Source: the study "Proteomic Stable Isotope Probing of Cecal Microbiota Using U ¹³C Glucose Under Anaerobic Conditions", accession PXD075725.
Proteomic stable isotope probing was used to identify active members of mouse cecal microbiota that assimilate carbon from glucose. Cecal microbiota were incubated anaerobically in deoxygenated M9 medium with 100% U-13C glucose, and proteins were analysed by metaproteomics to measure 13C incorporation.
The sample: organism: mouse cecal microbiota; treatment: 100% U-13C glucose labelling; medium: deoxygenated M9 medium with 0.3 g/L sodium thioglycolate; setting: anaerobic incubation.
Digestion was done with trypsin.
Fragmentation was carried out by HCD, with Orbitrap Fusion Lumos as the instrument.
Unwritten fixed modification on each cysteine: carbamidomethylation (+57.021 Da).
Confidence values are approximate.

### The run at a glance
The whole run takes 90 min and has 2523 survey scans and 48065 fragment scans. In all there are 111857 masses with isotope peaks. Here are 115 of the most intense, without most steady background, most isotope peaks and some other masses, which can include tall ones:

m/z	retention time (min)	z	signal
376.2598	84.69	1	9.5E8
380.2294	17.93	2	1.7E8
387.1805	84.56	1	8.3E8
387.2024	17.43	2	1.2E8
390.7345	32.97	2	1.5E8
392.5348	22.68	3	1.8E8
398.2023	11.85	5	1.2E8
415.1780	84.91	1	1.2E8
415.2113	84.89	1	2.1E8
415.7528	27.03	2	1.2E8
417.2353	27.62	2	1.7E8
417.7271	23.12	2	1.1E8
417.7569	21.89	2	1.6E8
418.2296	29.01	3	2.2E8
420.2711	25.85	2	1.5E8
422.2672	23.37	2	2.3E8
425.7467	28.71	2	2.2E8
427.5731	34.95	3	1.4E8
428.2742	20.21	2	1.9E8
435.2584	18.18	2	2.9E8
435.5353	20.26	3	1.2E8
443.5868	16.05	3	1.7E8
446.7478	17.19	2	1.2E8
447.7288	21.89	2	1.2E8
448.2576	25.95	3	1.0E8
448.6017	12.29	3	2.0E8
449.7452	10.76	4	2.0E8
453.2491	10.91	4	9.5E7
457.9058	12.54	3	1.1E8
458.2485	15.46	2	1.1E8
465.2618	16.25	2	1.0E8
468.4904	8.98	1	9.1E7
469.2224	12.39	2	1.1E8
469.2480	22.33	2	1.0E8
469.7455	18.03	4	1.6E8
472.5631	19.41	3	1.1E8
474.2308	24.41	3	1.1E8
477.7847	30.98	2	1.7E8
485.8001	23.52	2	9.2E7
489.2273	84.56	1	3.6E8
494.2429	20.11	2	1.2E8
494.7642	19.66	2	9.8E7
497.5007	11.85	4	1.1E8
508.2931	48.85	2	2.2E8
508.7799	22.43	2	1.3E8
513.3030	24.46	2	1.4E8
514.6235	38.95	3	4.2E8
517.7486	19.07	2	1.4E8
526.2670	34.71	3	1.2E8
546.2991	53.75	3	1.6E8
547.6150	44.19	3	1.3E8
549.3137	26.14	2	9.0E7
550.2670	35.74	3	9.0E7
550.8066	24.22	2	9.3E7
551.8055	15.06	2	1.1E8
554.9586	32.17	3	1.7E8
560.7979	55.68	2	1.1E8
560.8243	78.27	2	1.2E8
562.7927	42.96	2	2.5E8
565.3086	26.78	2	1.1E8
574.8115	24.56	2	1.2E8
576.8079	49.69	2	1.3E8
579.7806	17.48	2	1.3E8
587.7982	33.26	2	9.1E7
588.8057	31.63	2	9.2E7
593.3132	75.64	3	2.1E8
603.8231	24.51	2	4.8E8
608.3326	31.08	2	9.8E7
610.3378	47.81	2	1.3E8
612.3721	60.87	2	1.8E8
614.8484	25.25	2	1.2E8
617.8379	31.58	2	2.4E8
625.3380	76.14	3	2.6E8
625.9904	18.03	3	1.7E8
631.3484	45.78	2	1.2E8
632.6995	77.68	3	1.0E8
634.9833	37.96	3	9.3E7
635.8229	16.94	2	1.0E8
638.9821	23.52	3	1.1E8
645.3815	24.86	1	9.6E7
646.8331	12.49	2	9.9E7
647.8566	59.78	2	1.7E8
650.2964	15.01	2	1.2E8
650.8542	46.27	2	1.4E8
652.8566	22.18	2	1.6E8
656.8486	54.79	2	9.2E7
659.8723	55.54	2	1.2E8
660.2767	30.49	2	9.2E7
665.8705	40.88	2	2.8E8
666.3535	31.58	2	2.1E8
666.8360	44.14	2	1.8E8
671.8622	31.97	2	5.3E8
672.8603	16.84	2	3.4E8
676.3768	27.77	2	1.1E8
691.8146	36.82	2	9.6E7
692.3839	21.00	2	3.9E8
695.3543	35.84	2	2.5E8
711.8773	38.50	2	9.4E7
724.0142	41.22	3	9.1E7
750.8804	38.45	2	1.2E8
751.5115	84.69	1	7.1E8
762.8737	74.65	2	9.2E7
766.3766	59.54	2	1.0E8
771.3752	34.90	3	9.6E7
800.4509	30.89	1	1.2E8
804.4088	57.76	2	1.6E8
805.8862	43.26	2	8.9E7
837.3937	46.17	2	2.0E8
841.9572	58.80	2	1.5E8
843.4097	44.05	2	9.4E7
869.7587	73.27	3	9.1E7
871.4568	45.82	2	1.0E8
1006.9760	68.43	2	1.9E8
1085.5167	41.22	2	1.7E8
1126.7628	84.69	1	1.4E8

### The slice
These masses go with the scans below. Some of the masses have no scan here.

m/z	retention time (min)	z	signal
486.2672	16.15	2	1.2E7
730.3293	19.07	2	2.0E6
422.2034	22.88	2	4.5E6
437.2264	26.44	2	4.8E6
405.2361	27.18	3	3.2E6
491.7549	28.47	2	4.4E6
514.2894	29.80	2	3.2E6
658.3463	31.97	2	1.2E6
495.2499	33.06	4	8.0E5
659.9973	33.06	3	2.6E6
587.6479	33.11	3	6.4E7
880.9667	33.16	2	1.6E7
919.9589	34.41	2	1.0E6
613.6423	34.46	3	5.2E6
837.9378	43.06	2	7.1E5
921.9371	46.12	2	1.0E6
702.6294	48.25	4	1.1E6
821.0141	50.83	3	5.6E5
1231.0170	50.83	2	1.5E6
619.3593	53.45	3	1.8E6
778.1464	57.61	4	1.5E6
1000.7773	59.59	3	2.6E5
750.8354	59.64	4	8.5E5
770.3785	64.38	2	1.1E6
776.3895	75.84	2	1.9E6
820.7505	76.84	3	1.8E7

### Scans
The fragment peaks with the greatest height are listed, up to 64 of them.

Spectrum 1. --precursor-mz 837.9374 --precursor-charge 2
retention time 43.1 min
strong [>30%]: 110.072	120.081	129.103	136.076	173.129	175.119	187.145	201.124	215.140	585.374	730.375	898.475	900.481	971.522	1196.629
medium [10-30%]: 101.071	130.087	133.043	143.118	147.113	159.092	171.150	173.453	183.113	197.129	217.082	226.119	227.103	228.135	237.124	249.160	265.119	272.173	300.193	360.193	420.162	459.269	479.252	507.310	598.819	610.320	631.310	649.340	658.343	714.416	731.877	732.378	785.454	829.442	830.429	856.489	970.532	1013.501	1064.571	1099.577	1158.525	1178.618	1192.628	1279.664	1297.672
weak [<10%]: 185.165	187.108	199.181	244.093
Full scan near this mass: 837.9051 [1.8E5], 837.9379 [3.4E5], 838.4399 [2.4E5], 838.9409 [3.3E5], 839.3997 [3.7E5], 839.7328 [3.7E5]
Suggested sequence: LTYTPENAAEPIISR
Posterior probability: 99%
Ion assignments: 136.08 -> Imm-Y, 1196.63 -> y(11), 187.15 -> a(2), 175.12 -> y(1), 585.37 -> y(5), 201.12 -> IS internal, 215.14 -> b(2), 173.13 -> IS-28 internal, 1099.58 -> y(10), 598.82 -> y(11)^2, 1178.62 -> y(11)-18, 360.19 -> b(3)-18, 785.45 -> y(7), 265.12 -> TY internal, 970.53 -> y(9), 649.34 -> y(12)^2, 237.12 -> TY-28 internal, 714.42 -> y(6), 856.49 -> y(8), 479.25 -> b(4), 1279.66 -> y(12)-18, 227.10 -> PE internal, 183.11 -> IS-18 internal, 1297.67 -> y(12), 197.13 -> b(2)-18, 244.09 -> EN internal

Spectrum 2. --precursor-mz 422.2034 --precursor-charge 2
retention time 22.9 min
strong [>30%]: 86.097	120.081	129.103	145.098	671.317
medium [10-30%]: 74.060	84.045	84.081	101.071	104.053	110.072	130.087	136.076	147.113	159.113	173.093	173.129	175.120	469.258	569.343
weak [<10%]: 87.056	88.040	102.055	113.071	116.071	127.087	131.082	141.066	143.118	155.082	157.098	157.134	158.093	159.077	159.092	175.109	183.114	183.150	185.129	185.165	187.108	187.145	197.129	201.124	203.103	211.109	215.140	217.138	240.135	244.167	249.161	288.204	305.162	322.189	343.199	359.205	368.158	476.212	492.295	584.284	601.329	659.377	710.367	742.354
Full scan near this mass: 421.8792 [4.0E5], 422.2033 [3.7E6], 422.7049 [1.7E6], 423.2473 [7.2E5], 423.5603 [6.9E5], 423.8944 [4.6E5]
Suggested sequence: TASDFFR
Posterior probability: 98%
Ion assignments: 145.10 -> a(2), 120.08 -> Imm-F, 671.32 -> y(5), 74.06 -> a(1), 175.12 -> y(1), 469.26 -> y(3), 173.09 -> b(2), 742.35 -> y(6), 584.28 -> y(4), 88.04 -> Imm-D, 158.09 -> y(1)-17, 305.16 -> y(2)-17, 322.19 -> y(2), 155.08 -> b(2)-18

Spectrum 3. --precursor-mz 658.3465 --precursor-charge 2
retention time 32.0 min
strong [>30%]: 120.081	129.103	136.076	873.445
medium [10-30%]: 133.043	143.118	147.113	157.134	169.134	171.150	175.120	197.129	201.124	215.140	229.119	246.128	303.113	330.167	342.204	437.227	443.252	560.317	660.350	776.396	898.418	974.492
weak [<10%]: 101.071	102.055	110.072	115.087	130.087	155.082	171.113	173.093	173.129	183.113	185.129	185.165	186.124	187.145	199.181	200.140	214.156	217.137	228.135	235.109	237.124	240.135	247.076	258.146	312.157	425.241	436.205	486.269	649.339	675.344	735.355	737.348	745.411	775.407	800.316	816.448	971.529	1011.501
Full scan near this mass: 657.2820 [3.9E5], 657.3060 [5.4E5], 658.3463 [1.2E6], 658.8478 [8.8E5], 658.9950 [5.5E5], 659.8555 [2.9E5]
Suggested sequence: LDLTPTDVQSAR
Posterior probability: 99%
Ion assignments: 873.45 -> y(8), 229.12 -> b(2), 437.23 -> y(8)^2, 201.12 -> a(2), 175.12 -> y(1), 342.20 -> b(3), 560.32 -> y(5), 974.49 -> y(9), 443.25 -> b(4), 776.40 -> y(7), 330.17 -> DLT internal, 675.34 -> y(6), 649.34 -> prec-18^2, 312.16 -> DLT-18 internal, 425.24 -> b(4)-18, 101.07 -> Imm-Q

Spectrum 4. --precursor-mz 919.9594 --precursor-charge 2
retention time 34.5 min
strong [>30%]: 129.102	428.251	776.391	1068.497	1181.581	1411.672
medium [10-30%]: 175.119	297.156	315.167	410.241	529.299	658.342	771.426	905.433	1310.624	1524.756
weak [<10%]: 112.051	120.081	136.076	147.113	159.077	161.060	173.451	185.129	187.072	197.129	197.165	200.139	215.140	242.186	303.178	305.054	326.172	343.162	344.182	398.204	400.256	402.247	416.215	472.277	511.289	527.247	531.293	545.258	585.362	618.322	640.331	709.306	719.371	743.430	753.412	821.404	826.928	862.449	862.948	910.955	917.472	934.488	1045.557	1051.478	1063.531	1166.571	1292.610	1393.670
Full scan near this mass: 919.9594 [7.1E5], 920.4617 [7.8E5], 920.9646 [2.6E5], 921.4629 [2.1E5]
Suggested sequence: DAKITEIYEGTSEVQR
Posterior probability: 99%
Ion assignments: 1068.50 -> y(9), 1411.67 -> y(12), 428.25 -> b(4), 776.39 -> y(7), 1181.58 -> y(10), 315.17 -> b(3), 905.43 -> y(8), 1310.62 -> y(11), 410.24 -> b(4)-18, 658.34 -> b(6), 1524.76 -> y(13), 771.43 -> b(7), 175.12 -> y(1), 529.30 -> b(5), 297.16 -> b(3)-18, 826.93 -> y(14)^2, 640.33 -> b(6)-18, 200.14 -> AK internal, 910.96 -> prec-18^2, 618.32 -> y(5), 402.25 -> y(3), 136.08 -> Imm-Y, 303.18 -> y(2), 862.95 -> y(15)^2 iso1, 934.49 -> b(8), 719.37 -> y(6), 159.08 -> a(2), 400.26 -> a(4), 344.18 -> ITE internal, 511.29 -> b(5)-18, 743.43 -> a(7), 862.45 -> y(15)^2, 1063.53 -> b(9), 531.29 -> y(4), 472.28 -> KITE internal, 753.41 -> b(7)-18, 326.17 -> ITE-18 internal, 1393.67 -> y(12)-18, 187.07 -> b(2), 1051.48 -> y(9)-17, 1292.61 -> y(11)-18, 215.14 -> IT internal, 197.13 -> IT-18 internal, 242.19 -> KI internal

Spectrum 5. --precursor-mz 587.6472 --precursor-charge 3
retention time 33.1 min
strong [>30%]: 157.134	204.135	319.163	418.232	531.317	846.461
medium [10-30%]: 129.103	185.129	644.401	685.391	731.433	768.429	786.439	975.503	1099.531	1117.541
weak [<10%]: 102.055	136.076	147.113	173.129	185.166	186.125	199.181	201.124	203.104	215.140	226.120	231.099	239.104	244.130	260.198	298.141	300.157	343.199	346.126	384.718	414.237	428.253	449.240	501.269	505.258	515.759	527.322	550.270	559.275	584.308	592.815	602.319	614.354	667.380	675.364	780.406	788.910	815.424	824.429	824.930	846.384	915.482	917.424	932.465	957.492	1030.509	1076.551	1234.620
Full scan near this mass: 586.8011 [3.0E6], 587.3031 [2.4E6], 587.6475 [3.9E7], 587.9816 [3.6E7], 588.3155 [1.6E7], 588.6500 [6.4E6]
Suggested sequence: LADKVSATEDSIIVDGK
Posterior probability: 99%
Ion assignments: 531.32 -> y(5), 418.23 -> y(4), 319.16 -> y(3), 204.14 -> y(2), 846.46 -> y(8), 157.13 -> a(2), 644.40 -> y(6), 731.43 -> y(7), 185.13 -> b(2), 685.39 -> b(7), 129.10 -> y(1)-18, 1099.53 -> b(11)-18, 1117.54 -> b(11), 786.44 -> b(8), 975.50 -> y(9), 768.43 -> b(8)-18, 173.13 -> SI-28 internal, 527.32 -> b(5), 550.27 -> b(11)-18^2, 788.91 -> y(15)^2, 559.28 -> b(11)^2, 824.93 -> y(16)^2 iso1, 515.76 -> b(10)^2, 102.06 -> Imm-E, 824.43 -> y(16)^2, 1030.51 -> b(10), 147.11 -> y(1), 614.35 -> b(6), 244.13 -> DK internal, 343.20 -> b(7)^2, 414.24 -> ADKV internal, 231.10 -> TE internal, 384.72 -> b(8)-18^2, 815.42 -> y(16)-18^2, 1234.62 -> y(12), 667.38 -> b(7)-18, 449.24 -> b(9)-18^2, 1076.55 -> y(10), 428.25 -> b(4), 915.48 -> b(9), 346.13 -> TED internal, 201.12 -> SI internal, 957.49 -> y(9)-18, 300.16 -> b(3), 186.13 -> y(2)-18, 203.10 -> TE-28 internal

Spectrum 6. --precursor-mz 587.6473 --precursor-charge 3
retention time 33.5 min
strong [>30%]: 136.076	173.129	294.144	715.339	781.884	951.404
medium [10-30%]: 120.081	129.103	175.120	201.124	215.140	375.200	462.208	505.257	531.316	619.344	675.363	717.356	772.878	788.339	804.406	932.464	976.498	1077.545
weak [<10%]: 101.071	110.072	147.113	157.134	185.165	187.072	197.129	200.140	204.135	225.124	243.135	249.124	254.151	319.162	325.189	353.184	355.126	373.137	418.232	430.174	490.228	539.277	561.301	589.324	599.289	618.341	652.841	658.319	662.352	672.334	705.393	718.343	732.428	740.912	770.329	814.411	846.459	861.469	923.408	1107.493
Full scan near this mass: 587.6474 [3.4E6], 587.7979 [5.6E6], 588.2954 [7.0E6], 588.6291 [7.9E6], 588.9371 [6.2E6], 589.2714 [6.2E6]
Same precursor as scan 5 and at about the same time. The peaks in common include scan 5's y(1), y(2), y(3), y(4), y(5) and y(8).
Suggested sequence: LADKVSATEDSIIVDGK
Posterior probability: 90%
Ion assignments: 129.10 -> y(1)-18, 531.32 -> y(5), 418.23 -> y(4), 147.11 -> y(1), 204.14 -> y(2), 846.46 -> y(8), 319.16 -> y(3), 157.13 -> a(2)
Probably co-isolated: ELGAEGIGLCR, charge 2, m/z 587.80; its peaks: 175.12 -> y(1), 243.14 -> b(2), 505.26 -> y(4), 618.34 -> y(5), 675.36 -> y(6), 804.41 -> y(7), 932.46 -> y(9)

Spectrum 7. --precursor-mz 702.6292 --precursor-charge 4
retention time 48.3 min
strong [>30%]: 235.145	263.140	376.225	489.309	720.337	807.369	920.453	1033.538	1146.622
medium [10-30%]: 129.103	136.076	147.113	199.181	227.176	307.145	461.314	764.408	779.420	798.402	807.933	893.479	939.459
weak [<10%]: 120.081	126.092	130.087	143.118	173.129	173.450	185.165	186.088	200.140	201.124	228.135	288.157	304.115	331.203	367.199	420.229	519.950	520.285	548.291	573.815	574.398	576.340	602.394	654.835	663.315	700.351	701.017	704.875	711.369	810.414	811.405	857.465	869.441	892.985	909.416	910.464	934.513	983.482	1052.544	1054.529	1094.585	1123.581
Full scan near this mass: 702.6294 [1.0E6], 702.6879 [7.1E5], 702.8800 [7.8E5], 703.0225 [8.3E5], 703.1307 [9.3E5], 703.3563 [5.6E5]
Suggested sequence: EKPQQAEVIAVGPGGVVDGKEITMQVK
Posterior probability: 55%
Runners-up: EKPQQAEVIAVGPGGVVDGKEVVM(ox)QVK, 35%
Ion assignments under the best match: 807.93 -> y(16)^2, 779.42 -> y(15)^2, 129.10 -> y(1)-18, 893.48 -> y(18)^2 iso1, 147.11 -> y(1), 857.47 -> y(17)^2, 910.46 -> b(8), 892.99 -> y(18)^2, 520.29 -> y(15)^3 iso1, 130.09 -> y(1)-17, 519.95 -> y(15)^3, 1094.59 -> b(10)

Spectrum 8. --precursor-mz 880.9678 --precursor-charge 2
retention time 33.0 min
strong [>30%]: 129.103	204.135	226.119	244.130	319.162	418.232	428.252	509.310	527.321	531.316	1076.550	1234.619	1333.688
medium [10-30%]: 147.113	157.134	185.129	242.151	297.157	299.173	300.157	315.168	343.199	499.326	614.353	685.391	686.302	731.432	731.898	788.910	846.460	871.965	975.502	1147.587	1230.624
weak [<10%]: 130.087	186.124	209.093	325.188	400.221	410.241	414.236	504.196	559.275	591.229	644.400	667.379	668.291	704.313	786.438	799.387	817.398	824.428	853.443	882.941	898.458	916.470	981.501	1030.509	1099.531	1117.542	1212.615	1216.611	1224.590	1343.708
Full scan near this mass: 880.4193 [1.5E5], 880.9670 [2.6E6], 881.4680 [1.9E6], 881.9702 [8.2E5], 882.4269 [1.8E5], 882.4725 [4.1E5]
Same neutral mass as scan 6, at another charge and at about the same time. Shared peaks include that scan's y(1), y(2), y(3), y(4), y(5) and y(8).
Suggested sequence: LADKVSATEDSIIVDGK
Posterior probability: 99%
Ion assignments: 1234.62 -> y(12), 527.32 -> b(5), 129.10 -> y(1)-18, 244.13 -> DK internal, 319.16 -> y(3), 204.14 -> y(2), 418.23 -> y(4), 428.25 -> b(4), 531.32 -> y(5), 509.31 -> b(5)-18, 1333.69 -> y(13), 1076.55 -> y(10), 1147.59 -> y(11), 300.16 -> b(3), 614.35 -> b(6), 685.39 -> b(7), 315.17 -> ADK internal, 499.33 -> a(5), 731.43 -> y(7), 975.50 -> y(9), 846.46 -> y(8), 157.13 -> a(2), 185.13 -> b(2), 1230.62 -> b(12), 788.91 -> y(15)^2, 871.97 -> prec-18^2, 147.11 -> y(1), 343.20 -> DKV internal, 414.24 -> ADKV internal, 1117.54 -> b(11), 186.12 -> y(2)-18, 1343.71 -> b(13), 1216.61 -> y(12)-18, 410.24 -> b(4)-18, 1030.51 -> b(10), 1099.53 -> b(11)-18, 786.44 -> b(8), 824.43 -> y(16)^2, 667.38 -> b(7)-18, 898.46 -> b(9)-17, 130.09 -> y(1)-17, 1212.62 -> b(12)-18, 559.28 -> b(11)^2, 400.22 -> y(4)-18, 644.40 -> y(6)

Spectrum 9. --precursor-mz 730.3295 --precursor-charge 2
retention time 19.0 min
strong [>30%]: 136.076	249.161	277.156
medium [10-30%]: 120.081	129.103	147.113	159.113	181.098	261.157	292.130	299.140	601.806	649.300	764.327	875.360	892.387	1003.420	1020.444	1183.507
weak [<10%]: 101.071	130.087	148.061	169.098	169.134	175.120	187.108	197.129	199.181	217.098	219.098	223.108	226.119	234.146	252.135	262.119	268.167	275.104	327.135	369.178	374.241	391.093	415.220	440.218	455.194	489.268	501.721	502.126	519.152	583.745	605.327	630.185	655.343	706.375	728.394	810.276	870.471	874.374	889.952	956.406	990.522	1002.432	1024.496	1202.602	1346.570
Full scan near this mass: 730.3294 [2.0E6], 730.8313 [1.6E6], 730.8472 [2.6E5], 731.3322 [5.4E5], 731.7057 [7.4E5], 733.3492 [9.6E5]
Suggested sequence: IYYQQDCDLNK
Posterior probability: 99%
Ion assignments: 136.08 -> Imm-Y, 249.16 -> a(2), 277.16 -> b(2), 1183.51 -> y(9), 129.10 -> y(1)-18, 892.39 -> y(7), 764.33 -> y(6), 292.13 -> YQ internal, 1003.42 -> y(8)-17, 261.16 -> y(2), 875.36 -> y(7)-17, 299.14 -> YY-28 internal, 649.30 -> y(5), 147.11 -> y(1), 1020.44 -> y(8), 374.24 -> y(3), 440.22 -> b(3), 489.27 -> y(4), 130.09 -> y(1)-17, 501.72 -> y(8)-18^2, 874.37 -> y(7)-18, 1002.43 -> y(8)-18, 327.14 -> YY internal, 391.09 -> DCD internal, 101.07 -> Imm-Q, 1346.57 -> y(10), 519.15 -> QDCD internal, 583.75 -> y(9)-17^2, 455.19 -> YYQ internal

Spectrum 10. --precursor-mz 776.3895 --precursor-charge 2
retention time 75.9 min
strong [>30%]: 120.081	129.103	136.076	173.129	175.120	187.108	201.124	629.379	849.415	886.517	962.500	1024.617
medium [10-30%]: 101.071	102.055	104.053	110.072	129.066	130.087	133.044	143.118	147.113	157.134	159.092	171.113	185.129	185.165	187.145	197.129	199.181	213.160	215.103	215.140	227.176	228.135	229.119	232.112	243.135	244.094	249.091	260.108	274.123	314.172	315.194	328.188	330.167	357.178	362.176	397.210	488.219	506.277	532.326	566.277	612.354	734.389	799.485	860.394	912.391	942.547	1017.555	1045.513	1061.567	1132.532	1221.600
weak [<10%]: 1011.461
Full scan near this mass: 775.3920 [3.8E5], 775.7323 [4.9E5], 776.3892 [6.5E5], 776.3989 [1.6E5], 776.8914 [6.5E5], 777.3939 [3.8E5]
Suggested sequence: DVLCVIDLDTVMR as its M+3 isotope
Posterior probability: 90%
Ion assignments: 962.50 -> y(8), 187.11 -> a(2), 175.12 -> y(1), 849.42 -> y(7), 215.10 -> b(2), 1061.57 -> y(9), 328.19 -> b(3), 734.39 -> y(6), 1221.60 -> y(10), 104.05 -> Imm-M, 506.28 -> y(4), 488.22 -> b(4), 133.04 -> Imm-C(cam), 330.17 -> LDT internal

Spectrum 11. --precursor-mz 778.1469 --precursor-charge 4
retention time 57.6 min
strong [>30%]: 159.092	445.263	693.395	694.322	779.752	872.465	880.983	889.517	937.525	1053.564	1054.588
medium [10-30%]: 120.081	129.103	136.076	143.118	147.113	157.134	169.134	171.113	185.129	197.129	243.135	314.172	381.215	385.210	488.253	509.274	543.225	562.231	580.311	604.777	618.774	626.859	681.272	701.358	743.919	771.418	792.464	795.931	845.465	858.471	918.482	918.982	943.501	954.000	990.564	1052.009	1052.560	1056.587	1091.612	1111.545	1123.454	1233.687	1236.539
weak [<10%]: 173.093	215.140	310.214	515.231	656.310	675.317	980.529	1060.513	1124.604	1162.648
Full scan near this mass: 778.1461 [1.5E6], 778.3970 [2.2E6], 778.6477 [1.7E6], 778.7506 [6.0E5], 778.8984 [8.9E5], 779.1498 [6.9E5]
Suggested sequence: WSKEYPCDGIIAVNDKAATTPVLAQSFK
Posterior probability: 99%
Ion assignments: 889.52 -> y(8), 445.26 -> y(8)^2, 937.53 -> y(18)^2, 880.98 -> y(17)^2, 693.40 -> y(6), 872.47 -> y(17)-17^2, 694.32 -> b(5), 159.09 -> Imm-W, 136.08 -> Imm-Y, 1236.54 -> b(10), 1123.45 -> b(9), 580.31 -> y(5), 169.13 -> PV-28 internal, 185.13 -> IA internal, 129.10 -> y(1)-18, 157.13 -> IA-28 internal, 562.23 -> b(9)^2, 845.47 -> y(16)^2, 197.13 -> PV internal, 120.08 -> Imm-F, 618.77 -> b(10)^2, 147.11 -> y(1), 792.46 -> y(7), 990.56 -> y(9), 1233.69 -> y(12), 795.93 -> y(15)^2, 171.11 -> GI internal, 543.23 -> PCDGI internal, 143.12 -> GI-28 internal, 1052.01 -> b(19)-17^2, 1091.61 -> y(10), 509.27 -> y(4), 381.22 -> y(3), 1162.65 -> y(11), 675.32 -> b(11)^2, 310.21 -> PVL internal, 173.09 -> AT internal, 1060.51 -> b(19)^2, 656.31 -> PCDGII internal

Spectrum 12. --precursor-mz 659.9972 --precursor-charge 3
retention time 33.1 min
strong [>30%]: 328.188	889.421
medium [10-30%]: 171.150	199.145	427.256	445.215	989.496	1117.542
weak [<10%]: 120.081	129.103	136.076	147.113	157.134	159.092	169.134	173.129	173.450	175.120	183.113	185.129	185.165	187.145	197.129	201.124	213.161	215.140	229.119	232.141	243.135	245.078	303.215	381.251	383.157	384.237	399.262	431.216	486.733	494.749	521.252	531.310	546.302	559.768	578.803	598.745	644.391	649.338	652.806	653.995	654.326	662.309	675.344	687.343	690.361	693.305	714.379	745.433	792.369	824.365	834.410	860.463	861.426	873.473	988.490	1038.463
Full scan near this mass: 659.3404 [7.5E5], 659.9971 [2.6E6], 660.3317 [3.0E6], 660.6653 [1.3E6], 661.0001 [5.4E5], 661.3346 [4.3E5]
Suggested sequence: RNIFLTDEQWENERK
Posterior probability: 99%
Ion assignments: 989.50 -> prec^2, 861.43 -> y(6), 860.46 -> b(7), 531.31 -> b(4), 675.34 -> y(5), 644.39 -> b(5), 129.10 -> y(1)-18, 159.09 -> Imm-W, 654.33 -> prec-17^3, 120.08 -> Imm-F, 147.11 -> y(1), 546.30 -> y(4), 745.43 -> b(6), 559.77 -> y(8)^2, 654.00 -> prec-18^3, 431.22 -> y(6)^2, 384.24 -> b(3), 486.73 -> y(7)-17^2, 303.22 -> y(2)

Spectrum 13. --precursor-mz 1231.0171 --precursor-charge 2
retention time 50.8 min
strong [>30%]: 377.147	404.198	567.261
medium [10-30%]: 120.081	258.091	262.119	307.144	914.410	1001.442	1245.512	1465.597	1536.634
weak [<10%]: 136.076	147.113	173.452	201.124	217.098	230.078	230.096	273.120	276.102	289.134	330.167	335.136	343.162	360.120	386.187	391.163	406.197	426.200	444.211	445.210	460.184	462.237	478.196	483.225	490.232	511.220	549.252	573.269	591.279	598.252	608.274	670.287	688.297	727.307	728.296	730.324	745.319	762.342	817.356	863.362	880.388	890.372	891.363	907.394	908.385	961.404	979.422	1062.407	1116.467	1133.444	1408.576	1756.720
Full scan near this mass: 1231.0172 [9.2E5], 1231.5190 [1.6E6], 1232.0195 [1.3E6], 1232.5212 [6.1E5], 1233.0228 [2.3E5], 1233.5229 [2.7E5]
Suggested sequence: FNDLTNGYAGYEDSPSYYPCK
Posterior probability: 99%
Ion assignments: 404.20 -> y(3), 377.15 -> b(3), 567.26 -> y(4), 914.41 -> y(7), 1001.44 -> y(8), 1465.60 -> y(12), 307.14 -> y(2), 258.09 -> PC internal, 120.08 -> Imm-F, 1536.63 -> y(13), 262.12 -> b(2), 1245.51 -> y(10), 1116.47 -> y(9), 136.08 -> Imm-Y, 745.32 -> b(7)-17, 462.24 -> a(4), 730.32 -> y(5), 386.19 -> y(3)-18, 230.10 -> PC-28 internal, 591.28 -> b(5), 343.16 -> NDL internal, 762.34 -> b(7), 908.39 -> b(8)-17, 490.23 -> b(4), 360.12 -> b(3)-17, 1408.58 -> y(11), 688.30 -> b(6)-17, 230.08 -> ND internal, 573.27 -> b(5)-18, 549.25 -> y(4)-18, 335.14 -> NGY internal, 1756.72 -> y(15), 444.21 -> NDLT internal, 979.42 -> b(9)-17, 608.27 -> PSYYP internal, 817.36 -> y(6), 273.12 -> TNG internal, 147.11 -> y(1), 289.13 -> y(2)-18, 907.39 -> b(8)-18, 511.22 -> PSYY internal, 330.17 -> DLT internal

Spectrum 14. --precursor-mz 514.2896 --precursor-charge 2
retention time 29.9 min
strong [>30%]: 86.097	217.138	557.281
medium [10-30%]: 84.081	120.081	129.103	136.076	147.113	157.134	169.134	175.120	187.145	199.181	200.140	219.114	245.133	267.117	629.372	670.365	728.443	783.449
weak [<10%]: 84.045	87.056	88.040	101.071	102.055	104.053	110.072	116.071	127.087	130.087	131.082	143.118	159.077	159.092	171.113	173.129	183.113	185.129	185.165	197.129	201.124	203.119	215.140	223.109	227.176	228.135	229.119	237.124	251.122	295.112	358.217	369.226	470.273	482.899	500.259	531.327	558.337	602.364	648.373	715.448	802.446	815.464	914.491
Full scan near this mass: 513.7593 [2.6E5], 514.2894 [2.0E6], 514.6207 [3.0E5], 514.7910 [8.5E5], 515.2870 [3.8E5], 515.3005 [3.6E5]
Suggested sequence: IMILGGGPNR
Posterior probability: 99%
Ion assignments: 86.10 -> Imm-L/I, 557.28 -> y(6), 217.14 -> a(2), 245.13 -> b(2), 670.37 -> y(7), 783.45 -> y(8), 175.12 -> y(1), 358.22 -> b(3), 228.14 -> LGG internal, 104.05 -> Imm-M, 500.26 -> y(5), 87.06 -> Imm-N, 914.49 -> y(9)

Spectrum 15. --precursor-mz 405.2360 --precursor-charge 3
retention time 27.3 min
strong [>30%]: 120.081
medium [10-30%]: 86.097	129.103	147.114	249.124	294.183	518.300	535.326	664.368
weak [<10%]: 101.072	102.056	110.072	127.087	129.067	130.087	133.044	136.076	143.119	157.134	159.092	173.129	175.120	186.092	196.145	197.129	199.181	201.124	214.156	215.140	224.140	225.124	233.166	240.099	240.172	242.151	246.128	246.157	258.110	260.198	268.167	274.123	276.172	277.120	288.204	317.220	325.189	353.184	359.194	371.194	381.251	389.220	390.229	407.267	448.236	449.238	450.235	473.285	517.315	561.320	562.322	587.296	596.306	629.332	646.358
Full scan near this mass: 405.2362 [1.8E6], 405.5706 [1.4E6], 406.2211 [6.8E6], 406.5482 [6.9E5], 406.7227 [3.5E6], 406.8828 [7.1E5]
Suggested sequence: QEIHIYIGIK
Posterior probability: 70%
Ion assignments: 129.10 -> y(1)-18, 86.10 -> Imm-L/I, 147.11 -> y(1), 130.09 -> y(1)-17, 258.11 -> b(2), 353.18 -> b(3)-18, 136.08 -> Imm-Y, 101.07 -> a(1), 371.19 -> b(3), 102.06 -> Imm-E, 240.10 -> b(2)-18, 260.20 -> y(2), 110.07 -> Imm-H, 317.22 -> y(3)

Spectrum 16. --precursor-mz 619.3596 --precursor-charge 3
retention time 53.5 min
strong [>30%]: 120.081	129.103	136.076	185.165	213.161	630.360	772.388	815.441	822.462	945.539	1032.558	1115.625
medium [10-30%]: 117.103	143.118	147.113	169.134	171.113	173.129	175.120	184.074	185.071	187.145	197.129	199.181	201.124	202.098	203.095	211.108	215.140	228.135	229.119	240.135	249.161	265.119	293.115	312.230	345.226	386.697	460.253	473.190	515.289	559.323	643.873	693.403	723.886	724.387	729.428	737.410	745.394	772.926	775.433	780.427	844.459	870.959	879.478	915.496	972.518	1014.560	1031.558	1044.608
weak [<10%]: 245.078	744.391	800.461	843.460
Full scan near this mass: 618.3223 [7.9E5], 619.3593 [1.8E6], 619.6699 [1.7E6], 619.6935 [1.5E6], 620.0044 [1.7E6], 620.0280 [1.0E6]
Suggested sequence: VLVATEKPFAAVAVDGIR
Posterior probability: 99%
Ion assignments: 185.17 -> a(2), 213.16 -> b(2), 1115.63 -> y(11), 822.46 -> y(16)^2, 630.36 -> y(6), 120.08 -> Imm-F, 772.93 -> y(15)^2, 345.23 -> y(3), 559.32 -> y(5), 460.25 -> y(4), 737.41 -> y(14)^2, 312.23 -> b(3), 175.12 -> y(1), 729.43 -> y(7), 800.46 -> y(8)

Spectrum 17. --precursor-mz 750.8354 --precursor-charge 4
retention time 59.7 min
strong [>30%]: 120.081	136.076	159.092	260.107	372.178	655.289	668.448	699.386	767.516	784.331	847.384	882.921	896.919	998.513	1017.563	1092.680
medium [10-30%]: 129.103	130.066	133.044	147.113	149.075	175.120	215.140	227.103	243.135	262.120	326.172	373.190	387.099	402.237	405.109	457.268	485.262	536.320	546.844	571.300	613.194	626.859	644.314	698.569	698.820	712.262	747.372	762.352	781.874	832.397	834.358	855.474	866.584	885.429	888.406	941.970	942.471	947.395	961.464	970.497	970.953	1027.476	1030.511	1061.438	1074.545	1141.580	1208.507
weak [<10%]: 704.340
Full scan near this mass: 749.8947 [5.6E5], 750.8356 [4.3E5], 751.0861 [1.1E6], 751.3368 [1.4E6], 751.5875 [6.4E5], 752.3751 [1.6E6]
Suggested sequence: RLLIGDDEHGWDDNGVFNYEGGCYAK
Posterior probability: 90%
Ion assignments: 847.38 -> b(15)^2, 159.09 -> Imm-W, 136.08 -> Imm-Y, 120.08 -> Imm-F, 896.92 -> b(16)^2, 655.29 -> y(6), 784.33 -> y(7), 129.10 -> y(1)-18, 947.40 -> y(8), 133.04 -> Imm-C(cam), 1027.48 -> b(18)^2, 1061.44 -> y(9), 1208.51 -> y(10), 147.11 -> y(1), 888.41 -> b(16)-17^2, 704.34 -> b(12)^2

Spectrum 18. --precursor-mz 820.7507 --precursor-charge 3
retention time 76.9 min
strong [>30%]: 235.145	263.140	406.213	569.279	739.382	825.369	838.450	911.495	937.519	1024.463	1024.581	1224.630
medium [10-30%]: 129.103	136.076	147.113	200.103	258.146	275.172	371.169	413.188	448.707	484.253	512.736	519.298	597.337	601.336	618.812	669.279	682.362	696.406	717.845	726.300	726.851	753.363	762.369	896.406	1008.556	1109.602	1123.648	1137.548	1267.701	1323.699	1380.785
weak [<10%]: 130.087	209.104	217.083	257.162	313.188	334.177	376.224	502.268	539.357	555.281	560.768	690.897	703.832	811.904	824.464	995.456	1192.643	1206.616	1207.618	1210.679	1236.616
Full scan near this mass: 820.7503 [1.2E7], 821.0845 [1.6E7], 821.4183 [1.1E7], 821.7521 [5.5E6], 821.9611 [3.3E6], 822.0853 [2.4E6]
Suggested sequence: AHCSNVGVAQLVDTAVVGYLMQK
Posterior probability: 99%
Ion assignments: 739.38 -> y(6), 838.45 -> y(7), 937.52 -> y(8), 825.37 -> b(8), 1224.63 -> y(11), 569.28 -> b(11)^2, 1024.46 -> b(10), 406.21 -> y(3), 512.74 -> b(10)^2, 200.10 -> AQ internal, 136.08 -> Imm-Y, 1008.56 -> y(9), 896.41 -> b(9), 1323.70 -> y(12), 1137.55 -> b(11), 448.71 -> b(9)^2, 753.36 -> b(15)-18^2, 669.28 -> b(6), 682.36 -> y(5), 413.19 -> b(8)^2, 1109.60 -> y(10), 726.30 -> b(7), 519.30 -> y(4), 275.17 -> y(2), 717.85 -> b(14)-18^2, 726.85 -> b(14)^2, 147.11 -> y(1), 258.15 -> y(2)-17, 762.37 -> b(15)^2, 618.81 -> b(12)^2, 129.10 -> y(1)-18, 209.10 -> b(2), 313.19 -> AQL internal, 334.18 -> GYL internal, 811.90 -> b(16)^2, 1236.62 -> b(12), 217.08 -> DT internal, 130.09 -> y(1)-17, 257.16 -> y(2)-18, 502.27 -> y(4)-17, 560.77 -> b(11)-17^2, 1207.62 -> y(11)-18 iso1, 1206.62 -> y(11)-18

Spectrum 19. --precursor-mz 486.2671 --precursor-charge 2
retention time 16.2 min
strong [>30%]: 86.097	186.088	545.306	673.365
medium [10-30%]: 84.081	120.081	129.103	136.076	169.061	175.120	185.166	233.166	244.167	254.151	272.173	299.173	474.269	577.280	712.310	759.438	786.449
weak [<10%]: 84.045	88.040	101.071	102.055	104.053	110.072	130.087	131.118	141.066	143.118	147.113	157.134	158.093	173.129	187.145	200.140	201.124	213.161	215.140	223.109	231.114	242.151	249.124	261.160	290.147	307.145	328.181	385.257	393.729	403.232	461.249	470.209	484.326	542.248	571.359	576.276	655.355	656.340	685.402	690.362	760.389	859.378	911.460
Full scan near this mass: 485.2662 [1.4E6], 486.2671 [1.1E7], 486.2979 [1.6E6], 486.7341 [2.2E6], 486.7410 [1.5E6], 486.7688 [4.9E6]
Suggested sequence: ANIQAAIDR
Posterior probability: 99%
Ion assignments: 86.10 -> Imm-L/I, 186.09 -> b(2), 545.31 -> y(5), 673.37 -> y(6), 175.12 -> y(1), 474.27 -> y(4), 169.06 -> b(2)-17, 786.45 -> y(7), 299.17 -> b(3), 656.34 -> y(6)-17, 84.05 -> Imm-Q-17, 242.15 -> IQ internal, 403.23 -> y(3), 158.09 -> a(2), 101.07 -> Imm-Q, 88.04 -> Imm-D, 290.15 -> y(2), 328.18 -> y(6)-18^2, 655.36 -> y(6)-18, 393.73 -> y(7)^2

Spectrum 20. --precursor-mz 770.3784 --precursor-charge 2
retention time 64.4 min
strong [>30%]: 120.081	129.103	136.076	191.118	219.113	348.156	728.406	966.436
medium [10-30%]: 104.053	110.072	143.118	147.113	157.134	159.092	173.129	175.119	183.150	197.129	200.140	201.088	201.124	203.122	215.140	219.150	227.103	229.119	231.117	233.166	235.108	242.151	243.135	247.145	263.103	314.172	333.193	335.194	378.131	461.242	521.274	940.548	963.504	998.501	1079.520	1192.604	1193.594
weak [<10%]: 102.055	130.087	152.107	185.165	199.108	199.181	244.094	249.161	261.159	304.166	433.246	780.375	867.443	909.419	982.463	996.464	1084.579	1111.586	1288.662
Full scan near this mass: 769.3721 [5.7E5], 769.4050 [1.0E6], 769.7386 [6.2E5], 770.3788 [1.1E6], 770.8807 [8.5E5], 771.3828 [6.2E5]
Suggested sequence: FAELLGECVWSTK
Posterior probability: 99%
Ion assignments: 120.08 -> Imm-F, 966.44 -> y(8), 348.16 -> b(3), 219.11 -> b(2), 191.12 -> a(2), 129.10 -> y(1)-18, 1079.52 -> y(9), 461.24 -> b(4), 521.27 -> y(4), 147.11 -> y(1), 335.19 -> y(3), 159.09 -> Imm-W, 314.17 -> AEL internal, 1192.60 -> y(10), 130.09 -> y(1)-17, 909.42 -> y(7), 433.25 -> a(4), 780.38 -> y(6), 102.06 -> Imm-E

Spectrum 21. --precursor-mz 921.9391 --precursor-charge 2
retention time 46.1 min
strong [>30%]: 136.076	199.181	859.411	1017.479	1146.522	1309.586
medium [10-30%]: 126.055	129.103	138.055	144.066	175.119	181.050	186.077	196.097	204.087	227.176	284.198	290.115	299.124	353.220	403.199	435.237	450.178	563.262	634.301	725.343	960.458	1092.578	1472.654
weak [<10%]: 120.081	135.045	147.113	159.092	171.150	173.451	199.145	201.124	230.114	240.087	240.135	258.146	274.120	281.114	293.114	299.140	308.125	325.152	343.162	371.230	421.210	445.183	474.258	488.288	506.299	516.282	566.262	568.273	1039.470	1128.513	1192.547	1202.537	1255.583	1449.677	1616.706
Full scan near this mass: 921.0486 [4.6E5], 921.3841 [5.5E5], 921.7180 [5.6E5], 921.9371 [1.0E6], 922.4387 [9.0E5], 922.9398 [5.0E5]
Suggested sequence: LLGSYYEGTPQALCDR
Posterior probability: 99%
Ion assignments: 859.41 -> y(7), 1017.48 -> y(9), 1146.52 -> y(10), 199.18 -> a(2), 1309.59 -> y(11), 136.08 -> Imm-Y, 175.12 -> y(1), 227.18 -> b(2), 450.18 -> y(3), 290.12 -> GSY-18 internal, 960.46 -> y(8), 563.26 -> y(4), 634.30 -> y(5), 284.20 -> b(3), 1472.65 -> y(12), 353.22 -> b(4)-18, 371.23 -> b(4), 293.11 -> YE internal, 1616.71 -> y(14), 258.15 -> LGS internal, 240.14 -> LGS-18 internal, 1128.51 -> y(10)-18, 421.21 -> LGSY internal, 308.13 -> GSY internal, 516.28 -> b(5)-18, 1192.55 -> b(11)-17, 274.12 -> LC internal

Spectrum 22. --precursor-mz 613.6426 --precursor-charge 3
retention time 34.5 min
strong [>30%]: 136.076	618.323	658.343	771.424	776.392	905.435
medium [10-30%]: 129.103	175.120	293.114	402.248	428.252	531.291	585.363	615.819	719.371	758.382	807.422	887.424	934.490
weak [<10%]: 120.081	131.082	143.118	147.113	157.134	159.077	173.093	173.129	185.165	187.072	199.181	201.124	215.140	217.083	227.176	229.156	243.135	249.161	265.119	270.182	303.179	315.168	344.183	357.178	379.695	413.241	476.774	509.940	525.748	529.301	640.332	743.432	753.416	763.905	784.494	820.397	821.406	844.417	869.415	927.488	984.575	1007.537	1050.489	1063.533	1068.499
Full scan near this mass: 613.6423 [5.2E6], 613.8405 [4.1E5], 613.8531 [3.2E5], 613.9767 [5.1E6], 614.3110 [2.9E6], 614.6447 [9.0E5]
The same neutral mass as scan 4, at another charge and at about the same time. The peaks in common include that scan's y(2), y(3), y(4), y(5), y(6), y(7), y(8) and y(9).
Suggested sequence: DAKITEIYEGTSEVQR
Posterior probability: 99%
Ion assignments: 136.08 -> Imm-Y, 776.39 -> y(7), 771.42 -> b(7), 618.32 -> y(5), 658.34 -> b(6), 905.44 -> y(8), 887.42 -> y(8)-18, 402.25 -> y(3), 758.38 -> y(7)-18, 531.29 -> y(4), 719.37 -> y(6), 293.11 -> YE internal, 934.49 -> b(8), 175.12 -> y(1), 428.25 -> b(4), 303.18 -> y(2), 215.14 -> IT internal, 265.12 -> YE-28 internal, 753.42 -> b(7)-18, 243.14 -> EI internal, 1068.50 -> y(9), 379.70 -> y(7)-18^2, 159.08 -> a(2), 640.33 -> b(6)-18, 1050.49 -> y(9)-18, 357.18 -> EVQ internal, 743.43 -> a(7), 525.75 -> y(9)-18^2, 187.07 -> b(2), 315.17 -> b(3), 529.30 -> b(5), 344.18 -> ITE internal, 1063.53 -> b(9), 217.08 -> SE internal

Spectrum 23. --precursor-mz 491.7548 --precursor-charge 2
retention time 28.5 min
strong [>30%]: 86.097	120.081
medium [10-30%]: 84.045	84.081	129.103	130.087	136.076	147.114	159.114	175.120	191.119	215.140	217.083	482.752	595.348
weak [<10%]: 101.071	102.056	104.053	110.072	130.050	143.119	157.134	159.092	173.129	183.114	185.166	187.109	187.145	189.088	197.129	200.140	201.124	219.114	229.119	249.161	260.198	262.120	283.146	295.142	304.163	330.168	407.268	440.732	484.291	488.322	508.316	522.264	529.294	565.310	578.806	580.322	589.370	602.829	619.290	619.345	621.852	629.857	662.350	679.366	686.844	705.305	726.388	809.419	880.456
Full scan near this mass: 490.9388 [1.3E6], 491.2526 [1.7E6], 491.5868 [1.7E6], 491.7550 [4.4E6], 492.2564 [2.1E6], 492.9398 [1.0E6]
Suggested sequence: QGAMSTFLK
Posterior probability: 99%
Ion assignments: 86.10 -> Imm-L/I, 120.08 -> Imm-F, 129.10 -> y(1)-18, 482.75 -> prec-18^2, 147.11 -> y(1), 595.35 -> y(5), 84.08 -> Imm-K-17, 84.05 -> Imm-Q-17, 130.09 -> y(1)-17, 260.20 -> y(2), 104.05 -> Imm-M, 101.07 -> a(1), 726.39 -> y(6), 508.32 -> y(4), 189.09 -> ST internal, 705.31 -> b(7)-18, 407.27 -> y(3)

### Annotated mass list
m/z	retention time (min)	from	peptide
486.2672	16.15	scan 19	ANIQAAIDR
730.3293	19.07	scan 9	IYYQQDCDLNK
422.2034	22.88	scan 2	TASDFFR
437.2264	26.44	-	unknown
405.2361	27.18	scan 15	QEIHIYIGIK (uncertain)
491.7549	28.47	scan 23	QGAMSTFLK
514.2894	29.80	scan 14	IMILGGGPNR
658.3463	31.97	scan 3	LDLTPTDVQSAR
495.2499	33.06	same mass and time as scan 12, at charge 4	RNIFLTDEQWENERK
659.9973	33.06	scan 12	RNIFLTDEQWENERK
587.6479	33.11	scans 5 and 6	LADKVSATEDSIIVDGK
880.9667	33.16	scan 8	LADKVSATEDSIIVDGK
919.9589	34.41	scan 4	DAKITEIYEGTSEVQR
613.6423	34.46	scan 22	DAKITEIYEGTSEVQR
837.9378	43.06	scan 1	LTYTPENAAEPIISR
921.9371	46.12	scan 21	LLGSYYEGTPQALCDR
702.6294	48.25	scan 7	EKPQQAEVIAVGPGGVVDGKEITMQVK (uncertain)
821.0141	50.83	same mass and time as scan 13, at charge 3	FNDLTNGYAGYEDSPSYYPCK
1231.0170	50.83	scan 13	FNDLTNGYAGYEDSPSYYPCK
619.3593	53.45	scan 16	VLVATEKPFAAVAVDGIR
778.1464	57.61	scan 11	WSKEYPCDGIIAVNDKAATTPVLAQSFK
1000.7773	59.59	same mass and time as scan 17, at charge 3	RLLIGDDEHGWDDNGVFNYEGGCYAK
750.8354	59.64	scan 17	RLLIGDDEHGWDDNGVFNYEGGCYAK
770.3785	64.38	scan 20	FAELLGECVWSTK
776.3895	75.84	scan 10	DVLCVIDLDTVMR as its M+3 isotope
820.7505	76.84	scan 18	AHCSNVGVAQLVDTAVVGYLMQK